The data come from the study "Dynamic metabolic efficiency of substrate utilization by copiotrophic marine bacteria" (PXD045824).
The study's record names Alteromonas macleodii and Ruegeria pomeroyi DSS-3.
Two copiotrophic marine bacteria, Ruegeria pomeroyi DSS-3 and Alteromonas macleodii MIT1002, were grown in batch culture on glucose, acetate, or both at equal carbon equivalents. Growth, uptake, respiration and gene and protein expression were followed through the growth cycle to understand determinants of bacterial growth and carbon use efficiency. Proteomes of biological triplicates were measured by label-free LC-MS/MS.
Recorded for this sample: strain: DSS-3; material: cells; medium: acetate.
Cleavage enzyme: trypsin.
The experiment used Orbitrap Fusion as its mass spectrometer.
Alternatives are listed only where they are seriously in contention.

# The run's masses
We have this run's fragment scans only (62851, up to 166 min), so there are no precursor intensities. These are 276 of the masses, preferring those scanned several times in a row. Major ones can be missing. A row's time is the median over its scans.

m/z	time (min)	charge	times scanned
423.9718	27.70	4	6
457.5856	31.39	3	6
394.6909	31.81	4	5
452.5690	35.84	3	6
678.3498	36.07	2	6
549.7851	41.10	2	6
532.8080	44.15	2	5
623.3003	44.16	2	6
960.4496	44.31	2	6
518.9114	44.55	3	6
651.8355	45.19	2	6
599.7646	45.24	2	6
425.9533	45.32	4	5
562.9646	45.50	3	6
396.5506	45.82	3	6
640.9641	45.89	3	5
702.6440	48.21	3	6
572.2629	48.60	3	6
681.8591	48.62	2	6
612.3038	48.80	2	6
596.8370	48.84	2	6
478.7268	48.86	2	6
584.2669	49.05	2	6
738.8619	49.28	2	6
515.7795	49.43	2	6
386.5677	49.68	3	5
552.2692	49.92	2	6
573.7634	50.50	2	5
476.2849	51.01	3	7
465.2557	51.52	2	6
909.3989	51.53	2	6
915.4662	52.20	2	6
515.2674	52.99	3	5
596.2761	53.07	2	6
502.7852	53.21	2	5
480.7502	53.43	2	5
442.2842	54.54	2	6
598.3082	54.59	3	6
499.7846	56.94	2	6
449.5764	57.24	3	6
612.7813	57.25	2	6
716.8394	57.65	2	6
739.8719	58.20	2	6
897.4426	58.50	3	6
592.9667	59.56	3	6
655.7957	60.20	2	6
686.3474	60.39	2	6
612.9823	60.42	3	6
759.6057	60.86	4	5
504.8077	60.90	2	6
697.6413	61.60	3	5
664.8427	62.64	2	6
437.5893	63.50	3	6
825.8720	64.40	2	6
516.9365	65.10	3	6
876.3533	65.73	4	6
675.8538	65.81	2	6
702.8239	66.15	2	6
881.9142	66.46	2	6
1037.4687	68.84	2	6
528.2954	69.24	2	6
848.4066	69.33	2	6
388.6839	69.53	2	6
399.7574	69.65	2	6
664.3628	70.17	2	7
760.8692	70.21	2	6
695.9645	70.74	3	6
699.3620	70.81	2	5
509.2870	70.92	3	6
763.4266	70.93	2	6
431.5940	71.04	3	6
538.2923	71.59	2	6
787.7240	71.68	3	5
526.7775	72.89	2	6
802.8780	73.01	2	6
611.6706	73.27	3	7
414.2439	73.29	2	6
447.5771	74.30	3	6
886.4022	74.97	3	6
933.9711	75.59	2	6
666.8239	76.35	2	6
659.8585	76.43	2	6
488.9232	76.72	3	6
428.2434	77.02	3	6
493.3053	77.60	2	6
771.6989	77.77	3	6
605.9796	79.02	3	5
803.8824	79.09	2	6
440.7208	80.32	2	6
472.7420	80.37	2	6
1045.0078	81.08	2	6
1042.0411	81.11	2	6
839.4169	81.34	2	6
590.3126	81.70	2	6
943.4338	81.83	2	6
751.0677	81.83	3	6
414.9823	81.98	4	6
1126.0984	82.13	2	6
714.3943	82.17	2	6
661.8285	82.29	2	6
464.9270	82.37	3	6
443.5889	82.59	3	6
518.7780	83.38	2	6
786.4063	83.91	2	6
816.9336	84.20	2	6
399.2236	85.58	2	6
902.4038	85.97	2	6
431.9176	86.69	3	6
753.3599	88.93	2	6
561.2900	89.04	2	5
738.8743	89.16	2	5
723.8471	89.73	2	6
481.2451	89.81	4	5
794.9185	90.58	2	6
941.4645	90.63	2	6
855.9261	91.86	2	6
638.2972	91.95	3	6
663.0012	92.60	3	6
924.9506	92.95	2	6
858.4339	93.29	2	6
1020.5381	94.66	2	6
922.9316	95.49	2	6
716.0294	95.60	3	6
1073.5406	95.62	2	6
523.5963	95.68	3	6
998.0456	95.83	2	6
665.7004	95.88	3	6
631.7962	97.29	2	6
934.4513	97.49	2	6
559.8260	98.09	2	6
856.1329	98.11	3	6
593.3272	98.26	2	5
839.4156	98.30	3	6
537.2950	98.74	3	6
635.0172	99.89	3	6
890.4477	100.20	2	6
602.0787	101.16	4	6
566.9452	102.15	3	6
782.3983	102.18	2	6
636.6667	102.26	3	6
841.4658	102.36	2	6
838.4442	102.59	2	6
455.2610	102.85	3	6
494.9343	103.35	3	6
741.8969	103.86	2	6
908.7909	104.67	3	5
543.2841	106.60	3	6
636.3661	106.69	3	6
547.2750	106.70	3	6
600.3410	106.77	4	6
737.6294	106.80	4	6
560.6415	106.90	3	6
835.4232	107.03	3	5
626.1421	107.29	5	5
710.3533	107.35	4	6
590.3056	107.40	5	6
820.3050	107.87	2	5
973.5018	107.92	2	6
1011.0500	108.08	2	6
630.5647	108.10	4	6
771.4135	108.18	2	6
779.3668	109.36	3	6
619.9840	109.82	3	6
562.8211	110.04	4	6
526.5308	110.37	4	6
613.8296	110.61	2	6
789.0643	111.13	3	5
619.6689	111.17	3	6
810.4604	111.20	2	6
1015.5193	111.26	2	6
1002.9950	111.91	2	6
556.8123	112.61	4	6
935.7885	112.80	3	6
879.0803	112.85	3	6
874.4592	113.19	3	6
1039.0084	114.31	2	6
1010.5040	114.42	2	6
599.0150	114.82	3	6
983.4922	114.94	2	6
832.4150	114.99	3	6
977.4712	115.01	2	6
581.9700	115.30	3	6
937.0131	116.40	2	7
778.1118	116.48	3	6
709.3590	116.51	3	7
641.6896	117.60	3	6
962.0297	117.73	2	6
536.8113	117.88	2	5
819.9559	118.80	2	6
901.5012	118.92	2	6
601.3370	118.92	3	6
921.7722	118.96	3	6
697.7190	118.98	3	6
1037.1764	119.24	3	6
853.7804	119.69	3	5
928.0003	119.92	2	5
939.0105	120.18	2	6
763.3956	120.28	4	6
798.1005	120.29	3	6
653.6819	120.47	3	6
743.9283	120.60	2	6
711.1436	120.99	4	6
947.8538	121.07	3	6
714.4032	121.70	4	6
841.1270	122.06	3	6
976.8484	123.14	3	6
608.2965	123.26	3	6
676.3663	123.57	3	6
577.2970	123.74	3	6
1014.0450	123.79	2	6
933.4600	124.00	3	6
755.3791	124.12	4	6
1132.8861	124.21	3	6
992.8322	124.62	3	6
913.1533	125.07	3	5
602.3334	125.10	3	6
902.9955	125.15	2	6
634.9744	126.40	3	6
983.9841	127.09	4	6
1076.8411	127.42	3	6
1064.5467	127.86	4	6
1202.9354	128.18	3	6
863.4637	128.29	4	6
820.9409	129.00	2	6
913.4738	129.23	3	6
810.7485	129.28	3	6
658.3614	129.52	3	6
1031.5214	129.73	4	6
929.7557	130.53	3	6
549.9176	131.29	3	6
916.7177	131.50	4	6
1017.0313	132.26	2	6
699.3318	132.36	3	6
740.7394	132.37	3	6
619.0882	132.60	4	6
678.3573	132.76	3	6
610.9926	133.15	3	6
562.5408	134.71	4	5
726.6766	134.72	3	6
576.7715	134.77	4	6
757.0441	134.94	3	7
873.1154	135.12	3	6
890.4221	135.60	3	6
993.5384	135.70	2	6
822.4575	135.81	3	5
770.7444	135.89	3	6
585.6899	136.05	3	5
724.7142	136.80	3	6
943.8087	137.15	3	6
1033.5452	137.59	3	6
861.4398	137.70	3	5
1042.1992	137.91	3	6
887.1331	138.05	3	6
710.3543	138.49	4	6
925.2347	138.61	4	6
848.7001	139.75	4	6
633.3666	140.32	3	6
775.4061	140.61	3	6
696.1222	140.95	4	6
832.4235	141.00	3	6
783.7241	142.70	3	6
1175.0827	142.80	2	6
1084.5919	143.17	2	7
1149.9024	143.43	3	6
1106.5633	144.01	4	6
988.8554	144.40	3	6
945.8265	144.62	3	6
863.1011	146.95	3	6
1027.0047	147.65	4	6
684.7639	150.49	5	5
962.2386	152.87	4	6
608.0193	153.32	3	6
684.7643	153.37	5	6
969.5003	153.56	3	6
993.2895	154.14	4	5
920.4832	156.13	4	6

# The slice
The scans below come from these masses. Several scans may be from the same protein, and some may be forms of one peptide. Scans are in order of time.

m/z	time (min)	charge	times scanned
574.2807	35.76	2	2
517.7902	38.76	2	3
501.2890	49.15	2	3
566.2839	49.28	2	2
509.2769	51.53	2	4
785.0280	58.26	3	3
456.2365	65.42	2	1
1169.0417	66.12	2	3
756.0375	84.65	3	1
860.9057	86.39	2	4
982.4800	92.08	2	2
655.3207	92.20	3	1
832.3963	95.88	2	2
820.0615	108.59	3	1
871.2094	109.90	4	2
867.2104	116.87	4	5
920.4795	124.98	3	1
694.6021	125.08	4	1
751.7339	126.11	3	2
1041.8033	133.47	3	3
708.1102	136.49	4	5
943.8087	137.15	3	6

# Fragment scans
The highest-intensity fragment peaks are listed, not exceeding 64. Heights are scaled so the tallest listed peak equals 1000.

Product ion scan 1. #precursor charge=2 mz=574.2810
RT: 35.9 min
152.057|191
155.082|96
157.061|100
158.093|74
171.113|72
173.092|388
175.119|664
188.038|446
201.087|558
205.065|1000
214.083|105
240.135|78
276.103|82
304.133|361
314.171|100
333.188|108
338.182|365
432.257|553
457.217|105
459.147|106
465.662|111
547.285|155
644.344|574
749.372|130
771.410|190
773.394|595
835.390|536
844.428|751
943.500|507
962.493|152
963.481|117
Identified fragments:
175.119  y1
644.344  y7
773.394  y8
844.428  y9
943.500  y10
205.065  b2
304.133  b3
158.093  y1-NH3
240.135  b3-CH4SO
171.113  internal-VA
173.092  internal-AE-CO
201.087  internal-AE
Best match: GM[Oxidation]VAEAAAQGAR
Probability: 90%
Protein: Hydrolase, carbon-nitrogen family (SPO0069, Q5LWM4)

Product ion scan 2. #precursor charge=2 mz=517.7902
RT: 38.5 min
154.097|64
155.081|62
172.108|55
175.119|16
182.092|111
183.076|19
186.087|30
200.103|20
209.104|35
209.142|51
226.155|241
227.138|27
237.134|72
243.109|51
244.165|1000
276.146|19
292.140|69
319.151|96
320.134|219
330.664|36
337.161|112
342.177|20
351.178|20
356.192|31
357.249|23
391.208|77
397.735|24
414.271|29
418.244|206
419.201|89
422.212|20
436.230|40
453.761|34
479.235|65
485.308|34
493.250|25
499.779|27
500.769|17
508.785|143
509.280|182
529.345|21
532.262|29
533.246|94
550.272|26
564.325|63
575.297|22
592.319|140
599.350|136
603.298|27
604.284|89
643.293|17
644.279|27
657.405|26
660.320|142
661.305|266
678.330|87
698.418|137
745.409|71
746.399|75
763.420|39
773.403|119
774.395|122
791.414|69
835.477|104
Identified fragments:
244.165  y2
357.249  y3
414.271  y4
485.308  y5
599.350  y6
698.418  y7
835.477  y8
418.244  y8²⁺
453.761  y9²⁺
200.103  b2
337.161  b3
436.230  b4
550.272  b5
678.330  b7
791.414  b8
226.155  y2-H2O
227.138  y2-NH3
182.092  b2-H2O
183.076  b2-NH3
319.151  b3-H2O
320.134  b3-NH3
419.201  b4-NH3
532.262  b5-H2O
533.246  b5-NH3
603.298  b6-H2O
604.284  b6-NH3
660.320  b7-H2O
661.305  b7-NH3
330.664  b7-H2O²⁺
773.403  b8-H2O
774.395  b8-NH3
172.108  a2
763.420  a8
508.785  p-H2O²⁺
509.280  p-NH3²⁺
186.087  internal-NA
209.104  internal-AH
237.134  internal-HV
243.109  internal-NAG
342.177  internal-VNAG
351.178  internal-HVN
356.192  internal-NAGL
422.212  internal-AHVN
Best match: QAHVNAGLPK
Probability: 99%
Protein: Acetyl-CoA acetyltransferase (phbA, Q5LXA8)

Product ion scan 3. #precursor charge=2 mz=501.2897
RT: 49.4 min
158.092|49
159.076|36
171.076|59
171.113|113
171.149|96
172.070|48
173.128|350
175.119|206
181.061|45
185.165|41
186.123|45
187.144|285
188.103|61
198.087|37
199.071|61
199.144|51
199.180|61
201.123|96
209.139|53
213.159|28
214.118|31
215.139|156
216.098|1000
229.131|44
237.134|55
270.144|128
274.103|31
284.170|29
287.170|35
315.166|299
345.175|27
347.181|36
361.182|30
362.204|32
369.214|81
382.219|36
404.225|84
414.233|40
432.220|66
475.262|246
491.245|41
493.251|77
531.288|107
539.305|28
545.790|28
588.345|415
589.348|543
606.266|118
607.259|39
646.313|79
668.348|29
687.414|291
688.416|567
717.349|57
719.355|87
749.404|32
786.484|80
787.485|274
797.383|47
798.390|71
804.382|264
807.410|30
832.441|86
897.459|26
Identified fragments:
175.119  y1
404.225  y4
475.262  y5
588.345  y6
687.414  y7
786.484  y8
216.098  b2
315.166  b3
414.233  b4
158.092  y1-NH3
229.131  y2-NH3
198.087  b2-H2O
199.071  b2-NH3
188.103  a2
287.170  a3
Best match: TNVVIASAAR
Probability: 99%
Protein: Acetyl-CoA acetyltransferase (phbA, Q5LXA8)
Apparently also in the isolation window: AVLIDENTK [z=2] - b2 171.113, y3 362.204, y4 491.245, y6 719.355, y7 832.441

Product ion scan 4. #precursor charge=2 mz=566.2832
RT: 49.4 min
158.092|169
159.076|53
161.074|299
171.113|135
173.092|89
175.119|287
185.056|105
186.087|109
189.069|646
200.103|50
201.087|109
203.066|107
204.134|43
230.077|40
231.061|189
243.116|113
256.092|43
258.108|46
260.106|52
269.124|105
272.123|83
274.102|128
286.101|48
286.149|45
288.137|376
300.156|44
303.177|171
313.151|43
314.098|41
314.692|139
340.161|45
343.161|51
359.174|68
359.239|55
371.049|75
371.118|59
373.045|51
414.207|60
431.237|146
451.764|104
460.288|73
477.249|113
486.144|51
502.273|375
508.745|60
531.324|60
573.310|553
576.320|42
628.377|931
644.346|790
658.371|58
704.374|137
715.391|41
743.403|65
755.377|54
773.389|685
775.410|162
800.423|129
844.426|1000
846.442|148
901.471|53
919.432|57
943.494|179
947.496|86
Relative to scan 1, the neutral mass is about 16.00 Da lighter. Shared peaks include scan 1's y1, y7, y8, y9 and y10. Moved by the same mass: that scan's b2 to 189.069, b3 to 288.137.
Identified fragments:
175.119  y1
303.177  y3
431.237  y4
502.273  y5
573.310  y6
644.346  y7
773.389  y8
844.426  y9
943.494  y10
189.069  b2
288.137  b3
359.174  b4
158.092  y1-NH3
286.149  y3-NH3
414.207  y4-NH3
755.377  y8-H2O
161.074  a2
171.113  internal-VA
173.092  internal-AE-CO
200.103  internal-AQ
201.087  internal-AE
272.123  internal-AEA
300.156  internal-VAE
343.161  internal-AEAA
Best match: GMVAEAAAQGAR
Probability: 99%
Protein: Hydrolase, carbon-nitrogen family (SPO0069, Q5LWM4)
Apparently also in the isolation window: NATAAGAVC[Carbamidomethyl]LGK [z=2] - b2 186.087, y2 204.134, y4 477.249, y5 576.320, y7 704.374, y8 775.410, y10 947.496

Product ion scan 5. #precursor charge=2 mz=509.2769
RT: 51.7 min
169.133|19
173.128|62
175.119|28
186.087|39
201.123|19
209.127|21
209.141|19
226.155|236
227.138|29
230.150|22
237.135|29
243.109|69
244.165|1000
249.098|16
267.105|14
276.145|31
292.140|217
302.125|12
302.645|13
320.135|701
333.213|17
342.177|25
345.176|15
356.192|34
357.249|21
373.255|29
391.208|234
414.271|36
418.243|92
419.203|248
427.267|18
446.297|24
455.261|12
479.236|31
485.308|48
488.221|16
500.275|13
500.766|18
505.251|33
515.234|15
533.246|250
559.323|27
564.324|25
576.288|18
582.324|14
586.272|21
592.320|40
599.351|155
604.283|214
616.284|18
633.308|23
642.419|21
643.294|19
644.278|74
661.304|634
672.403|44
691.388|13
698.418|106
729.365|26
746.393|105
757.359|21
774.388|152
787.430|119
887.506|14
Against scan 2, this peptide measures about 17.03 Da lighter. The peaks in common include that scan's y2, y3, y4, y5, y6, y7 and y8²⁺. Shifted by that mass: scan 2's b3 to 320.135, b4 to 419.203, b5 to 533.246, b7 to 661.304, b8 to 774.388.
Identified fragments:
244.165  y2
357.249  y3
414.271  y4
485.308  y5
599.351  y6
698.418  y7
418.243  y8²⁺
320.135  b3
419.203  b4
533.246  b5
604.283  b6
302.645  b6²⁺
661.304  b7
774.388  b8
226.155  y2-H2O
227.138  y2-NH3
582.324  y6-NH3
302.125  b3-H2O
515.234  b5-H2O
586.272  b6-H2O
643.294  b7-H2O
644.278  b7-NH3
757.359  b8-NH3
292.140  a3
391.208  a4
505.251  a5
576.288  a6
633.308  a7
746.393  a8
500.275  p-H2O²⁺
500.766  p-NH3²⁺
186.087  internal-NA
209.141  internal-HV-CO
237.135  internal-HV
243.109  internal-NAG
342.177  internal-VNAG
356.192  internal-NAGL
Best match: [Gln->pyro-Glu]-QAHVNAGLPK
Probability: 99%
Protein: Acetyl-CoA acetyltransferase (phbA, Q5LXA8)

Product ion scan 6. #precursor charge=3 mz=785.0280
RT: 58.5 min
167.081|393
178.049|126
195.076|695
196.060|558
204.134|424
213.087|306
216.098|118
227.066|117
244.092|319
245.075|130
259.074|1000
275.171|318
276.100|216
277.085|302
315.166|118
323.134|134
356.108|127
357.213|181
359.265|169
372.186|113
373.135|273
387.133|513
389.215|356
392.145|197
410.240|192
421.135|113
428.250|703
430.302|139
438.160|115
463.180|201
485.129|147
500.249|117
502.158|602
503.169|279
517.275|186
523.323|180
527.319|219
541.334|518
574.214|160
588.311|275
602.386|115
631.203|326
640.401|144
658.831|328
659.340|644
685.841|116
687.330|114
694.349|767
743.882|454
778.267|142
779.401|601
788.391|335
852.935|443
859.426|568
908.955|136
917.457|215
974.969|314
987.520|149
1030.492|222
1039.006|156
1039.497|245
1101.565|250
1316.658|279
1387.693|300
Identified fragments:
204.134  y2
275.171  y3
389.215  y4
517.275  y5
588.311  y6
659.340  y7
788.391  y8
859.426  y9
987.520  y10
1101.565  y11
1316.658  y13
658.831  y13²⁺
1387.693  y14
694.349  y14²⁺
743.882  y15²⁺
779.401  y16²⁺
852.935  y17²⁺
917.457  y18²⁺
974.969  y19²⁺
1039.006  y20²⁺
277.085  b2
372.186  y4-NH3
500.249  y5-NH3
685.841  y14-NH3²⁺
1030.492  y20-NH3²⁺
213.087  b2-CH4SO
259.074  b2-H2O
387.133  b3-H2O
502.158  b4-H2O
631.203  b5-H2O
778.267  b6-H2O
216.098  internal-SQ
227.066  internal-DE-H2O
244.092  internal-QD
245.075  internal-DE
276.100  internal-M[Oxidation]Q
373.135  internal-QDE
392.145  internal-DEF
463.180  internal-DEFA
Best match: EM[Oxidation]QDEFAVASQNKAEAAQNAGK
Probability: 99%
Protein: Acetyl-CoA acetyltransferase (phbA, Q5LXA8)

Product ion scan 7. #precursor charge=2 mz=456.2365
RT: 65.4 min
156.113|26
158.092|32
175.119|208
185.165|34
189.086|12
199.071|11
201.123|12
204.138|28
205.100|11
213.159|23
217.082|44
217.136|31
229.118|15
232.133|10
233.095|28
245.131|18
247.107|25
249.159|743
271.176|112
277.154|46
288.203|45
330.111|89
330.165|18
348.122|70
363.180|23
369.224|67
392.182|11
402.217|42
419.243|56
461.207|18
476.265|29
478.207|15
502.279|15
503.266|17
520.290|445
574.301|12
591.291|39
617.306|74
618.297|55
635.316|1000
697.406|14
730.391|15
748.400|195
Identified fragments:
175.119  y1
288.203  y2
419.243  y3
520.290  y4
635.316  y5
748.400  y6
277.154  b2
392.182  b3
158.092  y1-NH3
271.176  y2-NH3
402.217  y3-NH3
502.279  y4-H2O
503.266  y4-NH3
617.306  y5-H2O
618.297  y5-NH3
730.391  y6-H2O
249.159  a2
189.086  internal-DT-CO
199.071  internal-DT-H2O
201.123  internal-ID-CO
205.100  internal-TM-CO
217.082  internal-DT
217.136  internal-MI-CO
229.118  internal-ID
233.095  internal-TM
245.131  internal-MI
330.111  internal-DTM-H2O
330.165  internal-IDT
348.122  internal-DTM
461.207  internal-IDTM
Best match: YIDTMIR
Probability: 99%
Protein: Acetyl-CoA acetyltransferase (phbA, Q5LXA8)

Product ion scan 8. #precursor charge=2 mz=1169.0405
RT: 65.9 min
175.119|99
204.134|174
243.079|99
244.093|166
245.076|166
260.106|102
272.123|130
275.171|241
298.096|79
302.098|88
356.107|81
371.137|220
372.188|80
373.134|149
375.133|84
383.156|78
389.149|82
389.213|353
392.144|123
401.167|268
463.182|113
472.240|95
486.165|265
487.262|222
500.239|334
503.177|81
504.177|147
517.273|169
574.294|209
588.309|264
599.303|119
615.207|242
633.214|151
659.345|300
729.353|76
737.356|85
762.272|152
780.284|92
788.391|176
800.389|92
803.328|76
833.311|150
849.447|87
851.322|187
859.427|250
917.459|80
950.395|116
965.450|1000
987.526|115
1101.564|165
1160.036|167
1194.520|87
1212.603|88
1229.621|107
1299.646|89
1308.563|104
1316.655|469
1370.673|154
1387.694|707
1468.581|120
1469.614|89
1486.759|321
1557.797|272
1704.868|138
Compared with scan 6, the neutral mass is about 16.00 Da lighter. Recurring here: scan 6's y7, y8, y9, y10, y11, y13, y14 and y18²⁺.
Identified fragments:
204.134  y2
275.171  y3
389.213  y4
517.273  y5
588.309  y6
659.345  y7
788.391  y8
859.427  y9
987.526  y10
1101.564  y11
1229.621  y12
1316.655  y13
1387.694  y14
1486.759  y15
1557.797  y16
1704.868  y17
917.459  y18²⁺
389.149  b3
504.177  b4
633.214  b5
780.284  b6
851.322  b7
950.395  b8
372.188  y4-NH3
1212.603  y12-NH3
1370.673  y14-NH3
243.079  b2-H2O
371.137  b3-H2O
486.165  b4-H2O
615.207  b5-H2O
762.272  b6-H2O
833.311  b7-H2O
1160.036  p-H2O²⁺
244.093  internal-QD
245.076  internal-DE
260.106  internal-MQ
373.134  internal-QDE
375.133  internal-MQD
392.144  internal-DEF
463.182  internal-DEFA
Best match: EMQDEFAVASQNKAEAAQNAGK
Probability: 99%
Protein: Acetyl-CoA acetyltransferase (phbA, Q5LXA8)
Apparently also in the isolation window: VGDEVVIHC[Carbamidomethyl]NQDDGDDEHC[Carbamidomethyl]NGGDPMYSPSQR [z=3] - y1 175.119, b3 272.123, b4 401.167, y4 487.262, b5 500.239, y5 574.294, b6 599.303, y6 737.356, b8 849.447, y8 965.450, y11 1194.520, y12 1308.563

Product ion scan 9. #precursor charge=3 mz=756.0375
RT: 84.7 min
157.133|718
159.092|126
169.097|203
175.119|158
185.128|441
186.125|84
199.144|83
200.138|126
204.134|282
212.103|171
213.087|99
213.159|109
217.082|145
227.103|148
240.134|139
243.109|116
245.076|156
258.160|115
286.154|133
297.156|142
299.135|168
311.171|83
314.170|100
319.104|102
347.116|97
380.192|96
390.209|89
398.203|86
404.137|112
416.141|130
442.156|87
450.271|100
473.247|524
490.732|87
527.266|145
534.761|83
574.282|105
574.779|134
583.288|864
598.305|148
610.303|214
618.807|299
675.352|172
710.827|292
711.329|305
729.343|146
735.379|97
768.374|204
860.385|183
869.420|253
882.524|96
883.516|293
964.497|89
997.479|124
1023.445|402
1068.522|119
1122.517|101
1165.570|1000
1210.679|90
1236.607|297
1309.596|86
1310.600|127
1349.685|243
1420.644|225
Identified fragments:
175.119  y1
473.247  y4
610.303  y5
768.374  y7
869.420  y8
997.479  y9
1068.522  y10
534.761  y10²⁺
1165.570  y11
583.288  y11²⁺
1236.607  y12
618.807  y12²⁺
1349.685  y13
675.352  y13²⁺
185.128  b2
314.170  b3
490.732  y9-NH3²⁺
574.282  y11-H2O²⁺
574.779  y11-NH3²⁺
157.133  a2
169.097  internal-AP
212.103  internal-PN
213.159  internal-VL
240.134  internal-APA
258.160  internal-WV-CO
286.154  internal-WV
297.156  internal-PAQ
299.135  internal-PNS
319.104  internal-TGC[Carbamidomethyl]
347.116  internal-C[Carbamidomethyl]W
398.203  internal-PAQT
404.137  internal-GC[Carbamidomethyl]W
159.092  Imm-W
Best match: AIETGC[Carbamidomethyl]WVLAPAQTGTHPNSR
Probability: 99%
Protein: Hydrolase, carbon-nitrogen family (SPO0069, Q5LWM4)
Apparently also in the isolation window: DENGAVMEPNSVYMMAHSGAR [z=3] - b2 245.076, y4 390.209, b4 416.141, y5 527.266, y6 598.305, y7 729.343, y8 860.385, y9 1023.445, y10 1122.517, y13 1420.644

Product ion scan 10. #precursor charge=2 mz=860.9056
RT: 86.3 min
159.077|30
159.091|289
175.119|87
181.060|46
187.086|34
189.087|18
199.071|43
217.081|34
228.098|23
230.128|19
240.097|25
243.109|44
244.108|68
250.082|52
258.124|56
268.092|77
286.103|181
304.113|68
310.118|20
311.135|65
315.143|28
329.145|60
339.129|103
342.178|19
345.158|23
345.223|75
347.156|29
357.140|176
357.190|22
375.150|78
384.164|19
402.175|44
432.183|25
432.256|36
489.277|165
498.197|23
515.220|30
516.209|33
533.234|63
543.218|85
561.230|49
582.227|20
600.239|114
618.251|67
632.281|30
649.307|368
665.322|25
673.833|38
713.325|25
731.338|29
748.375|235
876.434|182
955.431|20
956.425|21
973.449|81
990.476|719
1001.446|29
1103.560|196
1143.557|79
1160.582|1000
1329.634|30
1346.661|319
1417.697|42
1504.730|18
Identified fragments:
175.119  y1
345.223  y3
432.256  y4
489.277  y5
649.307  y6
748.375  y7
876.434  y8
990.476  y9
1103.560  y10
1160.582  y11
1346.661  y12
673.833  y12²⁺
1417.697  y13
1504.730  y14
217.081  b2
304.113  b3
375.150  b4
561.230  b5
618.251  b6
731.338  b7
632.281  y6-NH3
1143.557  y11-NH3
1329.634  y12-NH3
665.322  y12-NH3²⁺
199.071  b2-H2O
286.103  b3-H2O
357.140  b4-H2O
543.218  b5-H2O
600.239  b6-H2O
713.325  b7-H2O
955.431  b9-H2O
189.087  a2
347.156  a4
533.234  a5
159.077  internal-SA
230.128  internal-AW-CO
243.109  internal-NQ
244.108  internal-WG
258.124  internal-AW
315.143  internal-AWG
342.178  internal-NQV
345.158  internal-SAW
357.190  internal-WGI
402.175  internal-SAWG
159.091  Imm-W
Best match: ESSAWGINQVC[Carbamidomethyl]GSGLR
Probability: 99%
Protein: Acetyl-CoA acetyltransferase (phbA, Q5LXA8)

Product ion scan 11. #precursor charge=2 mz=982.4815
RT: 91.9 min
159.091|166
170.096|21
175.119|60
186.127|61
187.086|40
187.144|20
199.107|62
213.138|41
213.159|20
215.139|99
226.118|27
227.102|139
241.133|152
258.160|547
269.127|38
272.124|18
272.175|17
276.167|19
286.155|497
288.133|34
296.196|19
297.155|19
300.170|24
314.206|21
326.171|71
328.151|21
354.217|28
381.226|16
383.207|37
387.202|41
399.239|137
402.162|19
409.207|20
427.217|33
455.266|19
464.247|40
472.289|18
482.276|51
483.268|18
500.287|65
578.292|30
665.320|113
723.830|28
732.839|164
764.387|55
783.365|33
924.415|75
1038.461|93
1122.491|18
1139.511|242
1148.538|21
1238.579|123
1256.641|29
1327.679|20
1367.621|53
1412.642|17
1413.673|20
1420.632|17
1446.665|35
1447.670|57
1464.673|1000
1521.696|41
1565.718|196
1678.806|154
Identified fragments:
175.119  y1
276.167  y2
464.247  y4
578.292  y5
665.320  y6
764.387  y7
924.415  y8
1038.461  y9
1139.511  y10
1238.579  y11
1367.621  y12
1464.673  y13
732.839  y13²⁺
1565.718  y14
783.365  y14²⁺
1678.806  y15
286.155  b2
399.239  b3
500.287  b4
1122.491  y10-NH3
1446.665  y13-H2O
723.830  y13-H2O²⁺
381.226  b3-H2O
482.276  b4-H2O
258.160  a2
472.289  a4
187.144  internal-LT-CO
199.107  internal-TP
213.159  internal-VL
215.139  internal-LT
227.102  internal-PE
296.196  internal-VLT-H2O
314.206  internal-VLT
326.171  internal-PEV
328.151  internal-TPE
427.217  internal-TPEV
159.091  Imm-W
1447.670  y13-H2O iso1
Best match: WVLTPEVTNC[Carbamidomethyl]VSNSTTR
Probability: 99%
Protein: Hydrolase, carbon-nitrogen family (SPO0069, Q5LWM4)

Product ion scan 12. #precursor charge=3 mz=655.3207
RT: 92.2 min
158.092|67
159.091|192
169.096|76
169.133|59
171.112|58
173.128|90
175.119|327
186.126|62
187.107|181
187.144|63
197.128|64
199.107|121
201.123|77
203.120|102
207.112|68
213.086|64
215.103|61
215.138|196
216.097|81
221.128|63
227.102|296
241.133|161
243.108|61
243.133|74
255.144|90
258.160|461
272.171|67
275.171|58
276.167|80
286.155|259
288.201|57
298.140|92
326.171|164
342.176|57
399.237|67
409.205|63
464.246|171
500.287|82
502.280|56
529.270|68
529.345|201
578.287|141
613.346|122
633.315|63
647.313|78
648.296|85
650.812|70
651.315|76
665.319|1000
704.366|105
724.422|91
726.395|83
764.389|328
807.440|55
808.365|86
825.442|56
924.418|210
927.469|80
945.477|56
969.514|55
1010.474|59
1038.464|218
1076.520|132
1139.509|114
The same neutral mass as scan 11, at another charge and at about the same time. Shared peaks include that scan's y2, y4, y5, y6, y7, y8, y9 and y10.
Identified fragments:
175.119  y1
276.167  y2
464.246  y4
578.287  y5
665.319  y6
764.389  y7
924.418  y8
1038.464  y9
1139.509  y10
286.155  b2
399.237  b3
500.287  b4
825.442  b7
158.092  y1-NH3
647.313  y6-H2O
648.296  y6-NH3
807.440  b7-H2O
258.160  a2
169.096  internal-VS-H2O
171.112  internal-TP-CO
173.128  internal-VT-CO
187.107  internal-VS
187.144  internal-LT-CO
197.128  internal-LT-H2O
199.107  internal-TP
201.123  internal-VT
215.138  internal-LT
216.097  internal-TN
227.102  internal-PE
326.171  internal-PEV
159.091  Imm-W
Best match: WVLTPEVTNC[Carbamidomethyl]VSNSTTR
Probability: 99%
Protein: Hydrolase, carbon-nitrogen family (SPO0069, Q5LWM4)

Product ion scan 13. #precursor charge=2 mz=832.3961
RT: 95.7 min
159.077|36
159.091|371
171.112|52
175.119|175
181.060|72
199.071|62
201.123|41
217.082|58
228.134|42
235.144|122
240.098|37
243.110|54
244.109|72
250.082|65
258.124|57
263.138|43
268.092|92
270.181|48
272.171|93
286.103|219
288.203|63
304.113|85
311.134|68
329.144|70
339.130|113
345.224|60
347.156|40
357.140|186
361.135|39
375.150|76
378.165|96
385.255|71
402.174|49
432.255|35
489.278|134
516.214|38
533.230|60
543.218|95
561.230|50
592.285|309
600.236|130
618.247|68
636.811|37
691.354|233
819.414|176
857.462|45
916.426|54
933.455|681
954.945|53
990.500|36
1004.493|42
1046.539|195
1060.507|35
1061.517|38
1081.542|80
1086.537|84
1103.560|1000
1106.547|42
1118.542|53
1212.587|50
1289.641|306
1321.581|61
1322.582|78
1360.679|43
Against scan 10, this peptide measures about 57.02 Da lighter. Recurring here: scan 10's b3, b4, b5, b6, y1, y3, y4 and y5. Shifted by that mass: scan 10's y6 to 592.285, y7 to 691.354, y8 to 819.414, y9 to 933.455, y10 to 1046.539.
Identified fragments:
175.119  y1
288.203  y2
345.224  y3
432.255  y4
489.278  y5
592.285  y6
691.354  y7
819.414  y8
933.455  y9
1046.539  y10
1103.560  y11
1289.641  y12
1360.679  y13
217.082  b2
304.113  b3
375.150  b4
561.230  b5
618.247  b6
916.426  y9-NH3
1086.537  y11-NH3
636.811  y12-NH3²⁺
199.071  b2-H2O
286.103  b3-H2O
357.140  b4-H2O
543.218  b5-H2O
600.236  b6-H2O
347.156  a4
159.077  internal-SA
171.112  internal-GI
228.134  internal-IN
243.110  internal-NQ
244.109  internal-WG
258.124  internal-AW
402.174  internal-SAWG
159.091  Imm-W
Best match: ESSAWGINQVCGSGLR
Probability: 99%
Protein: Acetyl-CoA acetyltransferase (phbA, Q5LXA8)

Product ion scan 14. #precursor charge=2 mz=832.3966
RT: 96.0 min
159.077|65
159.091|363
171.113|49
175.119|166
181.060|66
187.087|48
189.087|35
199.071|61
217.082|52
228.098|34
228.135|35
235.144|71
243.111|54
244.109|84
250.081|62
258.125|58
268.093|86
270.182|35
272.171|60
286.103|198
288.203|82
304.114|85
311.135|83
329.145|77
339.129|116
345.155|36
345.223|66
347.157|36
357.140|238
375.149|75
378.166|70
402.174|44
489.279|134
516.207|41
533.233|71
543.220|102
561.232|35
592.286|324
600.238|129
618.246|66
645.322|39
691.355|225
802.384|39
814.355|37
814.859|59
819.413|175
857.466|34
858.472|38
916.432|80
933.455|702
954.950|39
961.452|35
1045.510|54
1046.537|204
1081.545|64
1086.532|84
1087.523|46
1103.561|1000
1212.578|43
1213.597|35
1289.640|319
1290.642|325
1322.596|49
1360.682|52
The same precursor as scan 13 and at about the same time. Shared peaks include that scan's y6, y7, y8, y9, y10, y11, y12 and y13.
Identified fragments:
175.119  y1
288.203  y2
345.223  y3
489.279  y5
592.286  y6
691.355  y7
819.413  y8
933.455  y9
1046.537  y10
1103.561  y11
1289.640  y12
645.322  y12²⁺
1360.682  y13
217.082  b2
304.114  b3
375.149  b4
561.232  b5
618.246  b6
802.384  y8-NH3
916.432  y9-NH3
1086.532  y11-NH3
199.071  b2-H2O
286.103  b3-H2O
357.140  b4-H2O
543.220  b5-H2O
600.238  b6-H2O
189.087  a2
347.157  a4
533.233  a5
159.077  internal-SA
171.113  internal-GI
228.135  internal-IN
243.111  internal-NQ
244.109  internal-WG
258.125  internal-AW
345.155  internal-SAW
402.174  internal-SAWG
159.091  Imm-W
1290.642  y12 iso1
Best match: ESSAWGINQVCGSGLR
Probability: 99%
Protein: Acetyl-CoA acetyltransferase (phbA, Q5LXA8)

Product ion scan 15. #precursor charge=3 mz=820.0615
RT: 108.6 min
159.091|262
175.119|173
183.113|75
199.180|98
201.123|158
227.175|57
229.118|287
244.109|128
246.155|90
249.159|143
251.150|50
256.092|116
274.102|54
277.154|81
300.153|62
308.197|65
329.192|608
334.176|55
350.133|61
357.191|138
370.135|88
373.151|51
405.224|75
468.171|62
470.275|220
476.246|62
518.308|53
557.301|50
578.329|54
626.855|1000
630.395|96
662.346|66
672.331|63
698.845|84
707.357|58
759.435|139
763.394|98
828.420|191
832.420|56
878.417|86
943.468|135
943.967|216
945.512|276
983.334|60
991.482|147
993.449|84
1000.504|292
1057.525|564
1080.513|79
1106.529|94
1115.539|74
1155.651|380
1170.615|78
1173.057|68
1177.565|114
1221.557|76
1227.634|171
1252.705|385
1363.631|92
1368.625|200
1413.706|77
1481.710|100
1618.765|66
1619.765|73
Identified fragments:
175.119  y1
246.155  y2
476.246  y4
662.346  y6
763.394  y7
878.417  y8
993.449  y9
1106.529  y10
1221.557  y11
1368.625  y12
1481.710  y13
1618.765  y14
943.468  y17²⁺
1115.539  y21²⁺
1173.057  y22²⁺
229.118  b2
300.153  b3
357.191  y3-H2O
557.301  y5-H2O
201.123  a2
256.092  internal-GSE-H2O
274.102  internal-GSE
405.224  internal-PGIH
518.308  internal-PGIHI
943.967  y17²⁺ iso1
1619.765  y14 iso1
Best match: IDAGSEPGIHIFDLDDTSVTEAR
Probability: 99%
Protein: Hydrolase, carbon-nitrogen family (SPO0069, Q5LWM4)
Apparently also in the isolation window: LYGEWYGVDLDPGR [z=2] - b2 277.154, y3 329.192, b3 334.176, y6 672.331, y8 828.420, y9 991.482, y10 1177.565, y12 1363.631

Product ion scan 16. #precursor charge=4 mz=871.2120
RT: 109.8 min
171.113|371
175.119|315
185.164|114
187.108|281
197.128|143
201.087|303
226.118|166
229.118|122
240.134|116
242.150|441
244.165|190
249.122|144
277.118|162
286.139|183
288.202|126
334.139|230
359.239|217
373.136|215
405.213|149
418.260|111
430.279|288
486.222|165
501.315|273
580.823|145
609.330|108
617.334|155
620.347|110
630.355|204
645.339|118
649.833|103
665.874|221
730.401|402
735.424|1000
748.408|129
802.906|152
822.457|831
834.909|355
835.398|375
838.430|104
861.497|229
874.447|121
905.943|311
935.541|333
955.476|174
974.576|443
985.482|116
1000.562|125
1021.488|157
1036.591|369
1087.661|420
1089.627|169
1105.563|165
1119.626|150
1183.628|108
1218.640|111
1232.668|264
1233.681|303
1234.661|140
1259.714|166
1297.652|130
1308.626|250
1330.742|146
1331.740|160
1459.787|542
Identified fragments:
175.119  y1
288.202  y2
359.239  y3
430.279  y4
501.315  y5
735.424  y7
822.457  y8
935.541  y9
1036.591  y10
1183.628  y11
1297.652  y12
834.909  y16²⁺
905.943  y18²⁺
955.476  y19²⁺
874.447  y26³⁺
171.113  b2
242.150  b3
748.408  b8
861.497  b9
974.576  b10
1087.661  b11
1259.714  b13
630.355  b13²⁺
1330.742  b14
665.874  b14²⁺
1459.787  b15
730.401  b15²⁺
1119.626  y11-CH4SO
802.906  y16-CH4SO²⁺
201.087  internal-AE
286.139  internal-LGD
373.136  internal-GDAE
1331.740  b14 iso1
Best match: AVALGAQHILLGDAEIVAAGGQENM[Oxidation]TLSPHAAALR
Probability: 99%
Protein: Acetyl-CoA acetyltransferase (phbA, Q5LXA8)

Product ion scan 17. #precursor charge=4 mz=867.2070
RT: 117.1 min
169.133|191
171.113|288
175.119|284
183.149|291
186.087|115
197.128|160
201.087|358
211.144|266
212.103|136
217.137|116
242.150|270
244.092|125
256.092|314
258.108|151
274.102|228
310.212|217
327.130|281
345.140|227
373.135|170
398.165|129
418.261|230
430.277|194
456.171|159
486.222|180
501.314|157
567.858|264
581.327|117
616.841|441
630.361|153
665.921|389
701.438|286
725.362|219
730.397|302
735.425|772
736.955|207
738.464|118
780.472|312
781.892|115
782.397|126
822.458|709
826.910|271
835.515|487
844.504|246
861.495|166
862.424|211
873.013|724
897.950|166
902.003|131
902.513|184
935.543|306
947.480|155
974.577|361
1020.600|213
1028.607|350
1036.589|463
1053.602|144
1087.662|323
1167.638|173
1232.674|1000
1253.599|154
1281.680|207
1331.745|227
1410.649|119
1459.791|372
Compared with scan 16, this peptide measures about 16.02 Da lighter. The peaks in common include that scan's b15²⁺, y1, y4, y5, y7, y8, y9 and y10. Moved by the same mass, divided by the ion's charge: that scan's y16²⁺ to 826.910, y18²⁺ to 897.950, y19²⁺ to 947.480.
Identified fragments:
175.119  y1
430.277  y4
501.314  y5
735.425  y7
822.458  y8
935.543  y9
1036.589  y10
1167.638  y11
1281.680  y12
826.910  y16²⁺
862.424  y17²⁺
897.950  y18²⁺
947.480  y19²⁺
171.113  b2
242.150  b3
861.495  b9
974.577  b10
1087.662  b11
630.361  b13²⁺
1459.791  b15
730.397  b15²⁺
186.087  internal-AGG
244.092  internal-GDA
373.135  internal-GDAE
Best match: AVALGAQHILLGDAEIVAAGGQENMTLSPHAAALR
Probability: 90%
Protein: Acetyl-CoA acetyltransferase (phbA, Q5LXA8)

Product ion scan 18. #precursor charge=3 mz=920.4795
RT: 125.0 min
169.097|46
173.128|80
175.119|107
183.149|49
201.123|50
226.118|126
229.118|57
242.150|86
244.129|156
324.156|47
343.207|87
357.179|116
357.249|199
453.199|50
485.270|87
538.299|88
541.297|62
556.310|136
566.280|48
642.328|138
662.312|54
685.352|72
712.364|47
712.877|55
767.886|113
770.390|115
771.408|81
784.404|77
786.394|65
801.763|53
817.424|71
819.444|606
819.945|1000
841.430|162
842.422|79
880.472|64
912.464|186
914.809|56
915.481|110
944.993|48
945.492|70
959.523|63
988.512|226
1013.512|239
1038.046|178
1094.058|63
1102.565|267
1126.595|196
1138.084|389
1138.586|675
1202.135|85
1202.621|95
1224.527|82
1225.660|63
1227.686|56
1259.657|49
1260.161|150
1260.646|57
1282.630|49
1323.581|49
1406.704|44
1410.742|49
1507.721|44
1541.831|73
Identified fragments:
175.119  y1
343.207  y3
642.328  y6
770.390  y7
841.430  y8
912.464  y9
1013.512  y10
1126.595  y11
1225.660  y12
1410.742  y14
944.993  y18²⁺
988.512  y19²⁺
1038.046  y20²⁺
1102.565  y21²⁺
1138.084  y22²⁺
1202.135  y23²⁺
1259.657  y24²⁺
242.150  b3
357.179  b4
485.270  b5
556.310  b6
685.352  b7
1406.704  b14
767.886  b15²⁺
817.424  b16²⁺
1094.058  y21-NH3²⁺
538.299  b6-H2O
915.481  b18-H2O²⁺
914.809  p-NH3³⁺
169.097  internal-PA
201.123  internal-ID-CO
229.118  internal-ID
244.129  internal-DK
453.199  internal-SE[Cation:Na]TI
945.492  y18²⁺ iso1
1138.586  y22²⁺ iso1
Best match: AGIDKAEVSETILGQVLTAAQGQNPAR + a sodium ion in place of a proton (+21.982 Da) (site open)
Probability: 90%
Protein: Acetyl-CoA acetyltransferase (phbA, Q5LXA8)

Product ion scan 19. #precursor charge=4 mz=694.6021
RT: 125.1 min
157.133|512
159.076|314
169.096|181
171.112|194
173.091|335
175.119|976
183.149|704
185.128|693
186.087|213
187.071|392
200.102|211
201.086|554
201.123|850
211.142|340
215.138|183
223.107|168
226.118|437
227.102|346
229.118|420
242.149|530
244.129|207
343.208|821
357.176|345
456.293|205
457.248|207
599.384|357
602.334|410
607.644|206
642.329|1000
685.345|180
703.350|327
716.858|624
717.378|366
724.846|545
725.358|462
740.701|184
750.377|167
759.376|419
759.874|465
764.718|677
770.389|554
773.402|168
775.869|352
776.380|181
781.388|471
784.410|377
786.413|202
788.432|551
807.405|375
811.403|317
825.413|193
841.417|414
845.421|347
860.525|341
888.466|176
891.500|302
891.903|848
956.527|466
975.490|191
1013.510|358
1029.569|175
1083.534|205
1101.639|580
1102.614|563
Identified fragments: nothing assigned
Best match: unidentified

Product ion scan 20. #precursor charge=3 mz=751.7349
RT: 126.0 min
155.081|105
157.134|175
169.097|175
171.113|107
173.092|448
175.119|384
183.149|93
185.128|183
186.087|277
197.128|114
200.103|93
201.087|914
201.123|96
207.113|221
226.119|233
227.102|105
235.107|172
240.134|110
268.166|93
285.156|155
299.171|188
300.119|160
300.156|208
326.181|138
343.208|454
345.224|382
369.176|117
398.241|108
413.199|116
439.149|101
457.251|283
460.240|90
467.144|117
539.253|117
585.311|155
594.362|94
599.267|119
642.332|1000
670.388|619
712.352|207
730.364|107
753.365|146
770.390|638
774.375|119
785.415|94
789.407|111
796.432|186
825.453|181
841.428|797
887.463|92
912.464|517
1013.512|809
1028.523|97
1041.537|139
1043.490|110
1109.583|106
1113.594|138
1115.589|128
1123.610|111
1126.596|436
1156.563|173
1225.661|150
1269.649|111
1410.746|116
Against scan 18, this peptide measures about 506.23 Da lighter. The peaks in common include that scan's y6, y7, y8, y9, y10, y11, y12 and y14.
Identified fragments:
175.119  y1
343.208  y3
457.251  y4
585.311  y5
642.332  y6
770.390  y7
841.428  y8
912.464  y9
1013.512  y10
1126.596  y11
1225.661  y12
1410.746  y14
201.087  b2
300.156  b3
730.364  b7
1028.523  b10
326.181  y3-NH3
753.365  y7-NH3
369.176  b4-H2O
599.267  b6-H2O
712.352  b7-H2O
1109.583  b11-H2O
173.092  a2
169.097  internal-PA
171.113  internal-LG
186.087  internal-GQ
200.103  internal-AQ
285.156  internal-GQV
299.171  internal-LGQ
398.241  internal-LGQV
Best match: AEVSETILGQVLTAAQGQNPAR
Probability: 99%
Protein: Acetyl-CoA acetyltransferase (phbA, Q5LXA8)

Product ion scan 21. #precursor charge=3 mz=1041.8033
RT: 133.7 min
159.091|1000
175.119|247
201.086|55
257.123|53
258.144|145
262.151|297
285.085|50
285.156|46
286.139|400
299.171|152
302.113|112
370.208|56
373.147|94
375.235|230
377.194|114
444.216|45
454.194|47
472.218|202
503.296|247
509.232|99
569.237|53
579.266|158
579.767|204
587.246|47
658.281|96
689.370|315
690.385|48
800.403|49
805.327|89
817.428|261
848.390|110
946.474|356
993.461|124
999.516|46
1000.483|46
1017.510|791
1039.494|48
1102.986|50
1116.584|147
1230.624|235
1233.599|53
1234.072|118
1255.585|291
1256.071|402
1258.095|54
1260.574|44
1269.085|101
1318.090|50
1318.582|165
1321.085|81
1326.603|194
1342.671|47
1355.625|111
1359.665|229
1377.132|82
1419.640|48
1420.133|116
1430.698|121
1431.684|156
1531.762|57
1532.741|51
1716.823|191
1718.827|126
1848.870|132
Identified fragments:
175.119  y1
262.151  y2
375.235  y3
503.296  y4
689.370  y5
817.428  y6
946.474  y7
1017.510  y8
1116.584  y9
1230.624  y10
1359.665  y11
1430.698  y12
1531.762  y13
1716.823  y15
1269.085  y22²⁺
1326.603  y23²⁺
1419.640  y24²⁺
286.139  b3
472.218  b4
587.246  b5
658.281  b6
800.403  y6-NH3
1000.483  y8-NH3
1260.574  y22-NH3²⁺
1318.090  y23-NH3²⁺
569.237  b5-H2O
258.144  a3
201.086  internal-AE
285.156  internal-NVA
302.113  internal-WD
159.091  Imm-W
1420.133  y24²⁺ iso1
Best match: DGLWDAFNGYHMGQTAENVAEQWQISR
Probability: 99%
Protein: Acetyl-CoA acetyltransferase (phbA, Q5LXA8)

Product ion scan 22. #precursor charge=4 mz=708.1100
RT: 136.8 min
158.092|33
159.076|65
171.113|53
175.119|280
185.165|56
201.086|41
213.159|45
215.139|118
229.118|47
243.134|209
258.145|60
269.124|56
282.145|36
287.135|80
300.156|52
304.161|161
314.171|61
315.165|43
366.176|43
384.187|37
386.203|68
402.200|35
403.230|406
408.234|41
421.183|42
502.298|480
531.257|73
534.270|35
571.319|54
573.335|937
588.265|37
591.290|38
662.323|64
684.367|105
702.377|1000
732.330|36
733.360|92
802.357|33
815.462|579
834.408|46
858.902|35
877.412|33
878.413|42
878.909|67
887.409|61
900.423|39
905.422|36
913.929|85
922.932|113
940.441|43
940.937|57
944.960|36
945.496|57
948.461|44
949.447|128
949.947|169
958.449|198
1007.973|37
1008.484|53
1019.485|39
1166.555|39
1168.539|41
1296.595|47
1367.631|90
Identified fragments:
175.119  y1
304.161  y2
403.230  y3
502.298  y4
573.335  y5
702.377  y6
815.462  y7
408.234  y7²⁺
159.076  b2
258.145  b3
315.165  b4
402.200  b5
802.357  b17²⁺
858.902  b18²⁺
887.409  b19²⁺
922.932  b20²⁺
958.449  b21²⁺
158.092  y1-NH3
287.135  y2-NH3
386.203  y3-NH3
684.367  y6-H2O
384.187  b5-H2O
531.257  b6-H2O
732.330  b9-H2O
878.413  b19-H2O²⁺
913.929  b20-H2O²⁺
949.447  b21-H2O²⁺
171.113  internal-LG
185.165  internal-VL-CO
201.086  internal-EA
213.159  internal-VL
215.139  internal-LE-CO
229.118  internal-DL
243.134  internal-LE
282.145  internal-EAV-H2O
300.156  internal-EAV
314.171  internal-LEA
366.176  internal-HDL
421.183  internal-PAHD
534.270  internal-PAHDL
591.290  internal-PAHDLG
878.909  b19-H2O²⁺ iso1
949.947  b21-H2O²⁺ iso1
Best match: TGVGSFGGSFANTPAHDLGAAVLEAVVER
Probability: 99%
Protein: Acetyl-CoA acetyltransferase (phbA, Q5LXA8)

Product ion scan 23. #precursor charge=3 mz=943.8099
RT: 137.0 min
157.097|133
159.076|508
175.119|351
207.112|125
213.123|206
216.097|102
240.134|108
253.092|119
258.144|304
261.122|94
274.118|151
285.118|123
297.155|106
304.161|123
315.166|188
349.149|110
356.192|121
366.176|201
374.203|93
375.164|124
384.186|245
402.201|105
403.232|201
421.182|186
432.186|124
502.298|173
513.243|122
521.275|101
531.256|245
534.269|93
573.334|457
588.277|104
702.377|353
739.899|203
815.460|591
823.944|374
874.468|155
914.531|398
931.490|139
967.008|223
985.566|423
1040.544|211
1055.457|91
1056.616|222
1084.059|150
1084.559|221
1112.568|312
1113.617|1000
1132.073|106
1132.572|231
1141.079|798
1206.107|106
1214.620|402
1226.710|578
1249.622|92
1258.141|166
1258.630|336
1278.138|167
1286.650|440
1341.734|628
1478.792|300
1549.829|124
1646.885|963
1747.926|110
Same neutral mass as scan 22, at another charge and at about the same time. Recurring here: that scan's b5, y1, y2, y3, y4, y5, y6 and y7.
Identified fragments:
175.119  y1
304.161  y2
403.232  y3
502.298  y4
573.334  y5
702.377  y6
815.460  y7
914.531  y8
985.566  y9
1113.617  y11
1226.710  y12
1341.734  y13
1478.792  y14
739.899  y14²⁺
1549.829  y15
1646.885  y16
823.944  y16²⁺
1747.926  y17
874.468  y17²⁺
931.490  y18²⁺
967.008  y19²⁺
1040.544  y20²⁺
1084.059  y21²⁺
1112.568  y22²⁺
1141.079  y23²⁺
1214.620  y24²⁺
1258.141  y25²⁺
1286.650  y26²⁺
159.076  b2
258.144  b3
315.166  b4
402.201  b5
1132.073  y23-H2O²⁺
1132.572  y23-NH3²⁺
1206.107  y24-NH3²⁺
1249.622  y25-NH3²⁺
1278.138  y26-NH3²⁺
240.134  b3-H2O
297.155  b4-H2O
384.186  b5-H2O
531.256  b6-H2O
588.277  b7-H2O
374.203  a5
157.097  internal-GV
216.097  internal-NT
253.092  internal-HD
349.149  internal-GSFG
366.176  internal-HDL
421.182  internal-PAHD
534.269  internal-PAHDL
1084.559  y21²⁺ iso1
Best match: TGVGSFGGSFANTPAHDLGAAVLEAVVER
Probability: 99%
Protein: Acetyl-CoA acetyltransferase (phbA, Q5LXA8)

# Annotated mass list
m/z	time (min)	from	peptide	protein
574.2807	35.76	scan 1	GM[Oxidation]VAEAAAQGAR	Hydrolase, carbon-nitrogen family (Q5LWM4)
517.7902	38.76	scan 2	QAHVNAGLPK	phbA
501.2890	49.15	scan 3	TNVVIASAAR	phbA
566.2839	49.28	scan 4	GMVAEAAAQGAR	Hydrolase, carbon-nitrogen family (Q5LWM4)
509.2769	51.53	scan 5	[Gln->pyro-Glu]-QAHVNAGLPK	phbA
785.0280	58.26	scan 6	EM[Oxidation]QDEFAVASQNKAEAAQNAGK	phbA
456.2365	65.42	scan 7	YIDTMIR	phbA
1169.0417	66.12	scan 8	EMQDEFAVASQNKAEAAQNAGK	phbA
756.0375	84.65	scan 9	AIETGC[Carbamidomethyl]WVLAPAQTGTHPNSR	Hydrolase, carbon-nitrogen family (Q5LWM4)
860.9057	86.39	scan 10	ESSAWGINQVC[Carbamidomethyl]GSGLR	phbA
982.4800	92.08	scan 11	WVLTPEVTNC[Carbamidomethyl]VSNSTTR	Hydrolase, carbon-nitrogen family (Q5LWM4)
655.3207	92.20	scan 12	WVLTPEVTNC[Carbamidomethyl]VSNSTTR	Hydrolase, carbon-nitrogen family (Q5LWM4)
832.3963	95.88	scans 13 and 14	ESSAWGINQVCGSGLR	phbA
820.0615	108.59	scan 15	IDAGSEPGIHIFDLDDTSVTEAR	Hydrolase, carbon-nitrogen family (Q5LWM4)
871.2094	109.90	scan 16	AVALGAQHILLGDAEIVAAGGQENM[Oxidation]TLSPHAAALR	phbA
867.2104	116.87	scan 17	AVALGAQHILLGDAEIVAAGGQENMTLSPHAAALR	phbA
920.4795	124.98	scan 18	AGIDKAEVSETILGQVLTAAQGQNPAR + a sodium ion in place of a proton (+21.982 Da) (site open)	phbA
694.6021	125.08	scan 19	unknown	-
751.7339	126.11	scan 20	AEVSETILGQVLTAAQGQNPAR	phbA
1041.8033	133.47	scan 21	DGLWDAFNGYHMGQTAENVAEQWQISR	phbA
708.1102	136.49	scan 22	TGVGSFGGSFANTPAHDLGAAVLEAVVER	phbA
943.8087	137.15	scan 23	TGVGSFGGSFANTPAHDLGAAVLEAVVER	phbA

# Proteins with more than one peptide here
- Scans 1, 4, 9, 11, 12 and 15: 4 peptides of Hydrolase, carbon-nitrogen family (SPO0069, Q5LWM4). These scans cover residues 23-51, 198-218 and 239-261 of its 276 residues.
- Scans 2, 3, 5, 6, 7, 8, 10, 13, 14, 16, 17, 18, 20, 21, 22 and 23: 10 peptides of Acetyl-CoA acetyltransferase (phbA, Q5LXA8). These scans cover residues 2-128 and 138-193 of its 391 residues.